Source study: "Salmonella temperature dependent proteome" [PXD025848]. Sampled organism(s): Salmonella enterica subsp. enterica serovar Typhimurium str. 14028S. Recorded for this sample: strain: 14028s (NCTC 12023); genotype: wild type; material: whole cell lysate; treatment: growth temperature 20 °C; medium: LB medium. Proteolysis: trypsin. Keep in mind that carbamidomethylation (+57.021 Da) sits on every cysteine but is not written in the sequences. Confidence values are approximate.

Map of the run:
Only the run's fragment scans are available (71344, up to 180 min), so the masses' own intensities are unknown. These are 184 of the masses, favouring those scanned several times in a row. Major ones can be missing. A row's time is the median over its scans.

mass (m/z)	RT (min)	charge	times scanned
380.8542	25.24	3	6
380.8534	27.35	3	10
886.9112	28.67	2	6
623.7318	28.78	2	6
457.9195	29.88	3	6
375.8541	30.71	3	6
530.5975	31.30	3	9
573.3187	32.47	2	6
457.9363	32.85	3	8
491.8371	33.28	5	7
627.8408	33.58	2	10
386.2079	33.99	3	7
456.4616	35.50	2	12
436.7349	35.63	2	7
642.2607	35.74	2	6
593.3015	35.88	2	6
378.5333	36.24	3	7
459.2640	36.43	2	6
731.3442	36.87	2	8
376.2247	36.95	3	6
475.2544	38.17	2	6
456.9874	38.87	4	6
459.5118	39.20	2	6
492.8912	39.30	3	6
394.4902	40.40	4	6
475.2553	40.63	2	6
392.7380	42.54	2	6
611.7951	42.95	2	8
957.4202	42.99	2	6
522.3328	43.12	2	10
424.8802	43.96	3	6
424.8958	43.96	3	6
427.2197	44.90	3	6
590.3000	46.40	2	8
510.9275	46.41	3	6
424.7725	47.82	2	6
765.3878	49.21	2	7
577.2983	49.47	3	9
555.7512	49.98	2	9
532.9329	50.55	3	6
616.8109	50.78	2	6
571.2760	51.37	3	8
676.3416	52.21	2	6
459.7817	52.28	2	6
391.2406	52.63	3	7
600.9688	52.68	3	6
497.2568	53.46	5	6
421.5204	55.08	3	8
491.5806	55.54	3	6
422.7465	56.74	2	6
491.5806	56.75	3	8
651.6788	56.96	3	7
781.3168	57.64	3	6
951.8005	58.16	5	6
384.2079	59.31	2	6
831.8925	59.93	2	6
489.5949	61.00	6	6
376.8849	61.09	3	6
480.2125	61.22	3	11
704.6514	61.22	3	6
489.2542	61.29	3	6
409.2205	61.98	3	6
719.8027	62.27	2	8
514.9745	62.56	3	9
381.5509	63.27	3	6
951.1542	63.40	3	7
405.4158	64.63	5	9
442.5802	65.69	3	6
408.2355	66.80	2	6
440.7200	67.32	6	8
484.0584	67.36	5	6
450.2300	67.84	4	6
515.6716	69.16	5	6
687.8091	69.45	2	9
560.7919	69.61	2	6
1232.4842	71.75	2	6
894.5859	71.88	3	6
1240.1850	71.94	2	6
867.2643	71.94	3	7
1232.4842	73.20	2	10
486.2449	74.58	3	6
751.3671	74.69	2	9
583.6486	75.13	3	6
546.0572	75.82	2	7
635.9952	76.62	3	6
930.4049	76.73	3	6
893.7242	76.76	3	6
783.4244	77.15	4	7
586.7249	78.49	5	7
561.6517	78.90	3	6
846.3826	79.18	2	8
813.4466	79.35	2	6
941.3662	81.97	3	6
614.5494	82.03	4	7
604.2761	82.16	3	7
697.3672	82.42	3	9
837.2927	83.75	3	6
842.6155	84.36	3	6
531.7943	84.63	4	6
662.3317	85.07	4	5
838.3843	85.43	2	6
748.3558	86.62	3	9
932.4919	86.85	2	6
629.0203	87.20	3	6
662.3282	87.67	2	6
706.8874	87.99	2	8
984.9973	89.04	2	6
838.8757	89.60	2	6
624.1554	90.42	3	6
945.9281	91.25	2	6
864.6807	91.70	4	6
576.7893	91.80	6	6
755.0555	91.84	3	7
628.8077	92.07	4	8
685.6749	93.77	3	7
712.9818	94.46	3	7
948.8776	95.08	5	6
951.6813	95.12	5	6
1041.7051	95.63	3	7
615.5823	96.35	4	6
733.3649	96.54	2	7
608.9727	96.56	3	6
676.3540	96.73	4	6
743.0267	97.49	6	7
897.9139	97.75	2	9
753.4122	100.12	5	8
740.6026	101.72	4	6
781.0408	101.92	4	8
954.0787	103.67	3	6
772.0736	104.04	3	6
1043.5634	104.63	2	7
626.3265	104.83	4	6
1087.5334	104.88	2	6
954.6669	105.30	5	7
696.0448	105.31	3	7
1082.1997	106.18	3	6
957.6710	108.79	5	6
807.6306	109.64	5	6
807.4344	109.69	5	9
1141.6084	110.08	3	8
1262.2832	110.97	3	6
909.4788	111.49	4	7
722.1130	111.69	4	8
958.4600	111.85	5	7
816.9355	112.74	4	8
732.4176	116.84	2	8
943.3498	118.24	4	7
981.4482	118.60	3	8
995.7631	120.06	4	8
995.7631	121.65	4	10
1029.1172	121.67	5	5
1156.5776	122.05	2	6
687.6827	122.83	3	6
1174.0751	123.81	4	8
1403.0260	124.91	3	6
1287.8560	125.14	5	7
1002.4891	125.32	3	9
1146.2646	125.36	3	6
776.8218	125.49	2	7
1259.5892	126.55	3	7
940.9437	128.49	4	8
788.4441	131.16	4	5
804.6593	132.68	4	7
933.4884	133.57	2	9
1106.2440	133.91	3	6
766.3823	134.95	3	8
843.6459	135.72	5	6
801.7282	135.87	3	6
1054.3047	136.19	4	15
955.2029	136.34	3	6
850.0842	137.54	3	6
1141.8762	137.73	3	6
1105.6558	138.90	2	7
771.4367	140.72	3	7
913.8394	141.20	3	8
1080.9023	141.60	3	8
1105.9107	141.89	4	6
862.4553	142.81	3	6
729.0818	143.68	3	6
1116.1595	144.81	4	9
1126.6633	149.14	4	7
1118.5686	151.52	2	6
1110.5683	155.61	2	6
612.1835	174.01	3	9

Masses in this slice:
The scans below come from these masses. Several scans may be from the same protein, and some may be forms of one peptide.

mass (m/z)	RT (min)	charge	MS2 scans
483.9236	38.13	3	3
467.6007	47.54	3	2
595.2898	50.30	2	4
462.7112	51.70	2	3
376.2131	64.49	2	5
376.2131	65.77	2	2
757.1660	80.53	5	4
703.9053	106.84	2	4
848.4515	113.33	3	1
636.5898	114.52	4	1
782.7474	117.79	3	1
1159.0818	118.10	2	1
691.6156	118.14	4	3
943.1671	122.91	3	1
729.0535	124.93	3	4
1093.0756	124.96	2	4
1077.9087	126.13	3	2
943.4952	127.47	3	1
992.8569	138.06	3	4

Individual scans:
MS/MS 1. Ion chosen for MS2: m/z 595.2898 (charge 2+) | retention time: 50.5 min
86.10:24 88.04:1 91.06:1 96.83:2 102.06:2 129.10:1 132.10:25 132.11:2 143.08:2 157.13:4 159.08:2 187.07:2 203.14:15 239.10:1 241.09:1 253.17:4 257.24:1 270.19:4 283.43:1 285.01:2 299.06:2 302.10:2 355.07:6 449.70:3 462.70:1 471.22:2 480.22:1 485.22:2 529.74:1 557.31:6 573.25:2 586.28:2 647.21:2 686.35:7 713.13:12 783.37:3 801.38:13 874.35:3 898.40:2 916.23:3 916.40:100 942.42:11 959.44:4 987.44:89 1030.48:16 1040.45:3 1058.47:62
Suggested sequence: IRTGEEDDAAI, 0.99
From: Nitrogen regulatory protein P-II 1 (glnB, P0A9Z4)
Peak assignments:
- 916.40: b8
- 987.44: b9
- 1058.47: b10
- 132.10: y1
- 86.10: imm L/I
- 1030.48: a10
- 203.14: y2
- 801.38: b7
- 686.35: b6
- 557.31: b5
- 253.17: b2-NH3
- 270.19: b2
- 959.44: a9
- 783.37: b7-H2O
- 449.70: b8-H2O++
- 485.22: b9-H2O++
- 898.40: b8-H2O
- 102.06: imm E
- 302.10: int(DDA)
- 586.28: prec-H2O++
- 187.07: int(GE)
- 159.08: int(TG)
- 143.08: int(AA)
- 529.74: b10++
- 88.04: imm D

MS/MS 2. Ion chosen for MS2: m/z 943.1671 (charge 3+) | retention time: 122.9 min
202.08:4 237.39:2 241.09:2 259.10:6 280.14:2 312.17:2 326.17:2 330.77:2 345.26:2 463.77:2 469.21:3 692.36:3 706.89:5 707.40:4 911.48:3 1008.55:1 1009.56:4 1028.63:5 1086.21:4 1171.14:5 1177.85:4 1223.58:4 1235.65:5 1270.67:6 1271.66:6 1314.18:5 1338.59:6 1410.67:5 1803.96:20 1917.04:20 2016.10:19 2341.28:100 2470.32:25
Suggested sequence: SNGVEPEVVLYLDTPADAATVRELLR, 0.90
From: Arsenate reductase (yfgD, A0A0F6B4Q0)
Peak assignments:
- 2341.28: y21
- 2470.32: y22
- 1917.04: y17
- 1803.96: y16
- 2016.10: y18
- 259.10: b3
- 1235.65: y22++
- 706.89: y13++
- 1171.14: y21++
- 1028.63: y9
- 202.08: b2
- 469.21: b5-H2O
- 241.09: b3-H2O
- 1008.55: y18++

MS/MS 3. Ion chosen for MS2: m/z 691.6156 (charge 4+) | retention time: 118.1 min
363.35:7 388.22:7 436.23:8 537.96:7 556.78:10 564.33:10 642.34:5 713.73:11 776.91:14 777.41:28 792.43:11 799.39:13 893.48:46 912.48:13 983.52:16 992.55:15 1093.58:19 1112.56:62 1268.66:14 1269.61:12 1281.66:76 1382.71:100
Suggested sequence: LDDVREALAEVGITGMTVTEVKGFGR, 0.99
From: Nitrogen regulatory protein P-II 1 (glnB, P0A9Z4)
Peak assignments:
- 1382.71: y13
- 1281.66: y12
- 1112.56: b10
- 893.48: y8
- 1093.58: y10
- 983.52: b9
- 992.55: y9
- 776.91: y15++
- 1268.66: b12
- 912.48: b8
- 799.39: b7
- 792.43: y7
- 556.78: b10++
- 564.33: y5
- 436.23: y4

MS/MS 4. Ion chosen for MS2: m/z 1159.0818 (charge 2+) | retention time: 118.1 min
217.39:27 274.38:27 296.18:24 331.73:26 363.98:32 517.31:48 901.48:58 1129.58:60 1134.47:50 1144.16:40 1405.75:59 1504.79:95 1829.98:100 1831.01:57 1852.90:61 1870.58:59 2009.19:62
Suggested sequence: SN(+0.98)GVEPEVVLYLDTPADAATVR, 0.90
From: Arsenate reductase (yfgD, A0A0F6B4Q0)
Peak assignments:
- 1829.98: y17
- 1504.79: y14
- 1129.58: y11
- 1405.75: y13
- 901.48: y9
- 517.31: y5

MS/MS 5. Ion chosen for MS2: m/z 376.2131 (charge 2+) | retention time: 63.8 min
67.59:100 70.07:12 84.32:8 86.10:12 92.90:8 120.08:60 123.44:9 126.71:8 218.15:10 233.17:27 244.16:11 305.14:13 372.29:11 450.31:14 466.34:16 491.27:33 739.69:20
Suggested sequence: none found

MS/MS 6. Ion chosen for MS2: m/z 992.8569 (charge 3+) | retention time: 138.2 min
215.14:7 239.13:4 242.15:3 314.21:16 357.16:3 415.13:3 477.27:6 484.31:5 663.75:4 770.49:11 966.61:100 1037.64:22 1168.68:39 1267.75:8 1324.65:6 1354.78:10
Suggested sequence: TLVYPANMTDSSTQLSVMAPVGAALLGLR, 0.90
From: Regulator of nucleoside diphosphate kinase (rnk, A0A0F6AYA7)
Peak assignments:
- 966.61: y10
- 1168.68: y12
- 1037.64: y11
- 314.21: b3
- 770.49: y8
- 1354.78: y14
- 1267.75: y13
- 215.14: b2
- 477.27: b4
- 242.15: int(QL)

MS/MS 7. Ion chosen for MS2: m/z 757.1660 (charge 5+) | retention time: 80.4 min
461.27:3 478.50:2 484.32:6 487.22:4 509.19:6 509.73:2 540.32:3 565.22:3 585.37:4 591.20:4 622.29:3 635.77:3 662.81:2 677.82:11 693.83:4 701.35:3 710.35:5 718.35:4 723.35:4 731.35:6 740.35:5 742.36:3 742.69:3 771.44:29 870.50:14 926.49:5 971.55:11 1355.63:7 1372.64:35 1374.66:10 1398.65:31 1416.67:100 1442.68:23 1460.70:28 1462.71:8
Suggested sequence: no confident match

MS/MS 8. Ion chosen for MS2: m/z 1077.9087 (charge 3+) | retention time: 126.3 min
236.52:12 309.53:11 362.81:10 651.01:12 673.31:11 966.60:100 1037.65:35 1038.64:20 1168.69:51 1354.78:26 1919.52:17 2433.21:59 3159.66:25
Compared with scan 6, this peptide measures about 255.16 Da heavier. The peaks in common include scan 6's y10, y11, y12 and y14.
Suggested sequence: VRTLVYPANMTDSSTQLSVMAPVGAALLGLR, 0.60
From: Regulator of nucleoside diphosphate kinase (rnk, A0A0F6AYA7), if the peptide is right
Peak assignments:
- 966.60: y10
- 1168.69: y12
- 1037.65: y11
- 1354.78: y14

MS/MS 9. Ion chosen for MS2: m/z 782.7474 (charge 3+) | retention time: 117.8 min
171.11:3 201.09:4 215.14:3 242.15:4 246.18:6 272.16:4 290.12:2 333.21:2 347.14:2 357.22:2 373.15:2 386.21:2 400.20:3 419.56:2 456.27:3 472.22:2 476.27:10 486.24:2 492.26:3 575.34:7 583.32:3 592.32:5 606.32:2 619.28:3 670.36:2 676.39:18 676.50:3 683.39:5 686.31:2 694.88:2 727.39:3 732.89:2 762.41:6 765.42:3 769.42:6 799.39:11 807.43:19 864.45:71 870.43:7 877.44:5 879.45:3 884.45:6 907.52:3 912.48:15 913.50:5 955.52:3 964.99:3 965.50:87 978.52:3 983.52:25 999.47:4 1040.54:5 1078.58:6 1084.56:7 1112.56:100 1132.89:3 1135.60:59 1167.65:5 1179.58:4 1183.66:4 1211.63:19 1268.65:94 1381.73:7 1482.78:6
Compared with scan 3, the neutral mass is about 417.21 Da lighter. Shared peaks include scan 3's b7, b8, b9, b10 and b12. Shifted by that mass: that scan's y8 to 476.27 (y4 here), y9 to 575.34 (y5 here), y12 to 864.45 (y8 here), y13 to 965.50 (y9 here).
Suggested sequence: LDDVREALAEVGITGMTVTEVK, 0.99
From: Nitrogen regulatory protein P-II 1 (glnB, P0A9Z4)
Peak assignments:
- 1112.56: b10
- 1268.65: b12
- 965.50: y9
- 864.45: y8
- 1135.60: y11
- 983.52: b9
- 1211.63: b11
- 807.43: y7
- 676.39: y6
- 912.48: b8
- 799.39: b7
- 476.27: y4
- 575.34: y5
- 1381.73: b13
- 1084.56: a10
- 1078.58: y10
- 1482.78: b14
- 246.18: y2
- 877.44: b17-H2O++
- 272.16: int(GIT)
- 201.09: int(EA)
- 215.14: int(IT)
- 492.26: b9++
- 400.20: b7++
- 955.52: a9
- 765.42: y15-H2O++
- 732.89: b14-H2O++
- 290.12: int(TGM)
- 606.32: b11++
- 357.22: y3-H2O
Probable second peptide in the scan: VAAVVNNGVVLESDVDGLMQSVK [z=3] - b2 171.11, b3 242.15, y3 333.21, y5 592.32, y7 762.41

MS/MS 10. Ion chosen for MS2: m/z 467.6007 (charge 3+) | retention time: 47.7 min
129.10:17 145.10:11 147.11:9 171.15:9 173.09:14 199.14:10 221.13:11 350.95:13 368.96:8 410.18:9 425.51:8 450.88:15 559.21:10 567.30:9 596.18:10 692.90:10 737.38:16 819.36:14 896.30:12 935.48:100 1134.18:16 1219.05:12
Suggested sequence: unassigned

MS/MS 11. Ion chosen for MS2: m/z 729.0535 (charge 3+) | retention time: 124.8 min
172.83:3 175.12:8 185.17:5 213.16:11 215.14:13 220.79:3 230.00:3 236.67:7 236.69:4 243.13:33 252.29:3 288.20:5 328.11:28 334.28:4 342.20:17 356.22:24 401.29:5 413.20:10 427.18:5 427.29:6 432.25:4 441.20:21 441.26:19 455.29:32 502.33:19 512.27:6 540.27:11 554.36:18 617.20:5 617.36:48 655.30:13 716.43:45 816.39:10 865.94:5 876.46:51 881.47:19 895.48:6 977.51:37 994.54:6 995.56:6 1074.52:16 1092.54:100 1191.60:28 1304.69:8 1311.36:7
Suggested sequence: IEIVVPDDIVDTCVDTIIR, 0.99
From: Nitrogen regulatory protein P-II 1 (glnB, P0A9Z4)
Peak assignments:
- 1092.54: y9
- 876.46: y7
- 617.36: y5
- 716.43: y6
- 977.51: y8
- 243.13: b2
- 455.29: b4
- 1191.60: y10
- 328.11: int(PDD)
- 356.22: b3
- 441.20: int(PDDI)
- 881.47: b8
- 502.33: y4
- 554.36: b5
- 342.20: int(EIV)
- 1074.52: y9-H2O
- 655.30: int(PDDIVD)
- 215.14: a2
- 540.27: int(PDDIV)
- 213.16: int(IV)
- 816.39: y14++
- 1304.69: y11
- 175.12: y1
- 427.29: a4
- 994.54: b9
- 288.20: y2
- 401.29: y3
- 865.94: y15++
- 427.18: int(VPDD)
- 185.17: int(IV-CO)

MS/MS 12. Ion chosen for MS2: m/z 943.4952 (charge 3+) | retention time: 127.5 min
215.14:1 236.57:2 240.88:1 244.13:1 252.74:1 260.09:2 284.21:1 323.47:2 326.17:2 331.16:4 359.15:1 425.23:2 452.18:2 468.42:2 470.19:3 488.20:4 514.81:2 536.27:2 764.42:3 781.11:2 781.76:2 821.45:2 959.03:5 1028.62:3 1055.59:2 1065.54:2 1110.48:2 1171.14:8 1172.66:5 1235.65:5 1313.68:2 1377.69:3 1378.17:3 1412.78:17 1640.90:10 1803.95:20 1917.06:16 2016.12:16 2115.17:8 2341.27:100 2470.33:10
Against scan 2, this peptide measures about 0.98 Da heavier. Shared peaks include scan 2's y9, y16, y17, y18, y21, y21++, y22 and y22++. Moved by the same mass: that scan's b3 to 260.09.
Suggested sequence: SN(+0.98)GVEPEVVLYLDTPADAATVRELLR, 0.85
From: Arsenate reductase (yfgD, A0A0F6B4Q0)
Peak assignments:
- 2341.27: y21
- 1803.95: y16
- 1412.78: y13
- 2016.12: y18
- 1917.06: y17
- 2470.33: y22
- 1640.90: y15
- 2115.17: y19
- 1171.14: y21++
- 1235.65: y22++
- 959.03: y17++
- 331.16: a4
- 488.20: b5
- 470.19: b5-H2O
- 1028.62: y9
- 764.42: y14++
- 514.81: y9++
- 326.17: int(VEP)
- 260.09: b3
- 359.15: b4
- 244.13: int(AAT)

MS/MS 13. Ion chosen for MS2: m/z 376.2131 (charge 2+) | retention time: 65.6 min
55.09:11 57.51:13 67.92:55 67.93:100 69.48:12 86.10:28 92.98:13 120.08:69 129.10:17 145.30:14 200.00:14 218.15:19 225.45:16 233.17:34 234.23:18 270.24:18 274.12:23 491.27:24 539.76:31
Suggested sequence: LAMFAAK, 0.30
From: Beta-ketoacyl-[acyl-carrier-protein] synthase family protein (S308_04250, A0A5U3ECT1), if the peptide is right
Peak assignments:
- 120.08: imm F
- 86.10: imm L/I
- 218.15: y2
- 129.10: y1-H2O

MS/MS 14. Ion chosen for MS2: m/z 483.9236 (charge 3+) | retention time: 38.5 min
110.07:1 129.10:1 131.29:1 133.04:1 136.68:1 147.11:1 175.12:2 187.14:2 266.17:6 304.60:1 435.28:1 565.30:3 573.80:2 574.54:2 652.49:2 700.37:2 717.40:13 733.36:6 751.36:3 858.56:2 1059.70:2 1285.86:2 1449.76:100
Suggested sequence: FRNLSDGETRVR, 0.90
From: Regulator of nucleoside diphosphate kinase (rnk, A0A0F6AYA7)
Peak assignments:
- 1449.76: prec
- 717.40: y6
- 266.17: y4++
- 733.36: b6
- 573.80: y10++
- 700.37: y6-NH3
- 175.12: y1

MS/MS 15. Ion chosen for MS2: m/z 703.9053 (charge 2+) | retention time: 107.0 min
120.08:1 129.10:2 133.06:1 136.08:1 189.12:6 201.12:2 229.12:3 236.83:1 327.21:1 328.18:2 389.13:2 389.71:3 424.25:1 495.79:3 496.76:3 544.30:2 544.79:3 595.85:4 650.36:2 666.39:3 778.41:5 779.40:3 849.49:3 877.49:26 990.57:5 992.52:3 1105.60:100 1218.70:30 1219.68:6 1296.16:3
Suggested sequence: IGRPPEQVLDILG, 0.99
From: Arsenate reductase (yfgD, A0A0F6B4Q0)
Peak assignments:
- 1105.60: b10
- 1218.70: b11
- 877.49: b8
- 189.12: y2
- 1219.68: y11-NH3
- 778.41: b7
- 990.57: b9
- 849.49: a8
- 389.71: b7++
- 666.39: b12++
- 495.79: b9++
- 544.79: b10-NH3++
- 229.12: int(LD)
- 544.30: b10-H2O++
- 201.12: int(LD-CO)
- 650.36: b6
- 327.21: b3

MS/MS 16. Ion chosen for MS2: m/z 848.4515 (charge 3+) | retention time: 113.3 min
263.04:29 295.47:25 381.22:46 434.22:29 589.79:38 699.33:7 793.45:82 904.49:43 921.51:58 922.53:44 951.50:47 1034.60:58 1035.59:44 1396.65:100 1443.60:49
Suggested sequence: TLHLADSELSEEALIQALVEHPK, 0.90
From: Arsenate reductase (yfgD, A0A0F6B4Q0)
Peak assignments:
- 1396.65: b13
- 793.45: y7
- 921.51: y8
- 1034.60: y9
- 381.22: y3
- 904.49: y8-NH3
- 589.79: b11-H2O++
- 434.22: b8++

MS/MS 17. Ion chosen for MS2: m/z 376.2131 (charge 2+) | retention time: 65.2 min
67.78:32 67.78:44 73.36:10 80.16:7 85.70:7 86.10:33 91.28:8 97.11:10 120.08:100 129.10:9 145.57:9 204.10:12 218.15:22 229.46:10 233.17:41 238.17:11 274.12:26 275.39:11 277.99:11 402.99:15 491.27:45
Suggested sequence: unassigned

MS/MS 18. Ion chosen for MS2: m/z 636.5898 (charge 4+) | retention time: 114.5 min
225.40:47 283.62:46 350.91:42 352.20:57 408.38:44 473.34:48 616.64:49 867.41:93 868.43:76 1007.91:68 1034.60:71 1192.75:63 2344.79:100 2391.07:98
Suggested sequence: TLHLADSELSEEALIQALVEHPK, 0.60
From: Arsenate reductase (yfgD, A0A0F6B4Q0), if the peptide is right
Peak assignments:
- 867.41: b8
- 1034.60: y9
- 352.20: b3

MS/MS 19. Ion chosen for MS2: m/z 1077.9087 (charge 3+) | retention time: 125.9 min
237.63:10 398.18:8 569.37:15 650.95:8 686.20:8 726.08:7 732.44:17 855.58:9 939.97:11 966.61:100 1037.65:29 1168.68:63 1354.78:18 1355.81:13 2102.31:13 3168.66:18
Compared with scan 6, the neutral mass is about 255.16 Da heavier. Shared peaks include scan 6's y10, y11, y12 and y14. Shifted by that mass: scan 6's b3 to 569.37 (b5 here), b4 to 732.44 (b6 here).
Suggested sequence: VRTLVYPANMTDSSTQLSVMAPVGAALLGLR, 0.60
From: Regulator of nucleoside diphosphate kinase (rnk, A0A0F6AYA7), if the peptide is right
Peak assignments:
- 966.61: y10
- 1168.68: y12
- 1037.65: y11
- 1354.78: y14
- 732.44: b6
- 569.37: b5

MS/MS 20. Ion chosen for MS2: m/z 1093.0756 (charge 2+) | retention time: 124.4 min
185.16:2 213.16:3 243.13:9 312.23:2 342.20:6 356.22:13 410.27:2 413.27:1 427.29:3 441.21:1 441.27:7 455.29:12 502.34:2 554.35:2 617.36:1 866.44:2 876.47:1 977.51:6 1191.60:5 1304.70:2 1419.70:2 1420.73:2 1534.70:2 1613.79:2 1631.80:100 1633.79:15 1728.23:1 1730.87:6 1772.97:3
The same neutral mass as scan 11, in a different charge state and at about the same time. Recurring here: scan 11's b4, b5, y4, y5, y7, y8, y10 and y11.
Suggested sequence: IEIVVPDDIVDTCVDTIIR, 0.99
From: Nitrogen regulatory protein P-II 1 (glnB, P0A9Z4)
Peak assignments:
- 1631.80: y14
- 356.22: b3
- 455.29: b4
- 243.13: b2
- 441.27: int(EIVV)
- 342.20: int(EIV)
- 1730.87: y15
- 977.51: y8
- 1191.60: y10
- 427.29: a4
- 213.16: int(IV)
- 1304.70: y11
- 554.35: b5
- 1419.70: y12
- 1613.79: y14-H2O
- 312.23: int(IVV)
- 185.16: int(IV-CO)
- 502.34: y4
- 617.36: y5
- 876.47: y7

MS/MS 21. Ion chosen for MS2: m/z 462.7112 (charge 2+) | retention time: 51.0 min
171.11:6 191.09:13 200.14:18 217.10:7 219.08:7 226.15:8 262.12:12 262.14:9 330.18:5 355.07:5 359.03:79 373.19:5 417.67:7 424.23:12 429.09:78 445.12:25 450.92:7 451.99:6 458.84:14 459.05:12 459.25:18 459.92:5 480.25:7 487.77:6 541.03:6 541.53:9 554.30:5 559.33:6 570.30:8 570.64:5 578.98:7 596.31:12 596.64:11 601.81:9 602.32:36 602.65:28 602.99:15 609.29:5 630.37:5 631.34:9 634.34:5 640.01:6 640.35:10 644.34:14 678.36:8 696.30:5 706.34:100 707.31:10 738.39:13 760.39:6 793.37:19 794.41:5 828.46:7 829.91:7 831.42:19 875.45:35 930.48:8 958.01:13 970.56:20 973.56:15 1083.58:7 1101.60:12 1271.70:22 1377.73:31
Suggested sequence: MSPEAFDK, 0.99
From: YecA family protein (yecA, A0A0F6B2S3)
Peak assignments:
- 706.34: y6
- 793.37: y7
- 191.09: a2
- 262.14: y2
- 480.25: y4
- 219.08: b2
- 609.29: y5

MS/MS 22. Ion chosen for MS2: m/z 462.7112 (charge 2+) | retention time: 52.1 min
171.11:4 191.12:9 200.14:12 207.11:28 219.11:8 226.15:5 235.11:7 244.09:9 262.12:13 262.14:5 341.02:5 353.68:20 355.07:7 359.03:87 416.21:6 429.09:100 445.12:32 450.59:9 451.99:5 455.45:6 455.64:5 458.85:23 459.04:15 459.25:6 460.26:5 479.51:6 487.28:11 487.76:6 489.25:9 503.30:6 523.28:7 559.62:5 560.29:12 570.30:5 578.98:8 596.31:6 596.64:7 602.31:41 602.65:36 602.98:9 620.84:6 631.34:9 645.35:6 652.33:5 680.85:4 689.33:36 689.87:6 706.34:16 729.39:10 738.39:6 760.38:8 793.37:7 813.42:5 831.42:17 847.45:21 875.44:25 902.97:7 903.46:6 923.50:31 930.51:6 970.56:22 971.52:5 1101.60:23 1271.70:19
Same precursor as scan 21. Recurring here: scan 21's y2, y6 and y7.
Suggested sequence: MSPEAFDK, 0.90
From: YecA family protein (yecA, A0A0F6B2S3)
Peak assignments:
- 689.33: y6-NH3
- 353.68: y6++
- 706.34: y6
- 793.37: y7
- 262.14: y2

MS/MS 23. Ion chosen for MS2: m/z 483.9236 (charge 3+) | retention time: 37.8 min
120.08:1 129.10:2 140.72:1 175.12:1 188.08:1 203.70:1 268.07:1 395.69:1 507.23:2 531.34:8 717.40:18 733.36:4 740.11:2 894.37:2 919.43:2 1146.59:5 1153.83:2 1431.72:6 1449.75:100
Same precursor as scan 14. Shared peaks include that scan's b6, y1 and y6.
Suggested sequence: FRNLSDGETRVR, 0.90
From: Regulator of nucleoside diphosphate kinase (rnk, A0A0F6AYA7)
Peak assignments:
- 1449.75: prec
- 717.40: y6
- 531.34: y4
- 1146.59: y10
- 733.36: b6
- 919.43: b8
- 120.08: imm F
- 175.12: y1
- 395.69: b7++

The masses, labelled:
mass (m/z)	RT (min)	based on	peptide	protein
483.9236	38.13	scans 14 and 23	FRNLSDGETRVR	rnk
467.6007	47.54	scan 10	unknown	-
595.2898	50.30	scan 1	IRTGEEDDAAI	glnB
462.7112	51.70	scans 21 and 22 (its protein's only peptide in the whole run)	MSPEAFDK	yecA (rests on one peptide)
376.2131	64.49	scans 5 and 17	unknown	-
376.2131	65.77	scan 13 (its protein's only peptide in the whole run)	LAMFAAK (only a guess)	Beta-ketoacyl-[acyl-carrier-protein] synthase family protein (A0A5U3ECT1), if the peptide is right (rests on one peptide)
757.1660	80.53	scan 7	unknown	-
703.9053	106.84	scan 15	IGRPPEQVLDILG	yfgD
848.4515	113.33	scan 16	TLHLADSELSEEALIQALVEHPK	yfgD
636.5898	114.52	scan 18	TLHLADSELSEEALIQALVEHPK (uncertain)	yfgD, if the peptide is right
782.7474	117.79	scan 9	LDDVREALAEVGITGMTVTEVK	glnB
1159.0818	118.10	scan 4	SN(+0.98)GVEPEVVLYLDTPADAATVR	yfgD
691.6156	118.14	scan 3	LDDVREALAEVGITGMTVTEVKGFGR	glnB
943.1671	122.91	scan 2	SNGVEPEVVLYLDTPADAATVRELLR	yfgD
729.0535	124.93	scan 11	IEIVVPDDIVDTCVDTIIR	glnB
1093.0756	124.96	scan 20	IEIVVPDDIVDTCVDTIIR	glnB
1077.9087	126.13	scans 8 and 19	VRTLVYPANMTDSSTQLSVMAPVGAALLGLR (uncertain)	rnk, if the peptide is right
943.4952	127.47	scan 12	SN(+0.98)GVEPEVVLYLDTPADAATVRELLR	yfgD
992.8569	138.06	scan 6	TLVYPANMTDSSTQLSVMAPVGAALLGLR	rnk

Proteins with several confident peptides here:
- Scans 1, 3, 9, 11 and 20: 4 peptides of Nitrogen regulatory protein P-II 1 (glnB, P0A9Z4). These scans cover residues 13-38, 61-79 and 102-112 of its 112 residues.
- Scans 2, 4, 12, 15 and 16: 4 peptides of Arsenate reductase (yfgD, A0A0F6B4Q0). These scans cover residues 25-50, 70-92 and 107-119 of its 119 residues. Scan 18 may belong here too.
- Scans 6, 14 and 23: 2 peptides of Regulator of nucleoside diphosphate kinase (rnk, A0A0F6AYA7). These scans cover residues 62-102 of its 136 residues. Scans 8 and 19 may belong here too.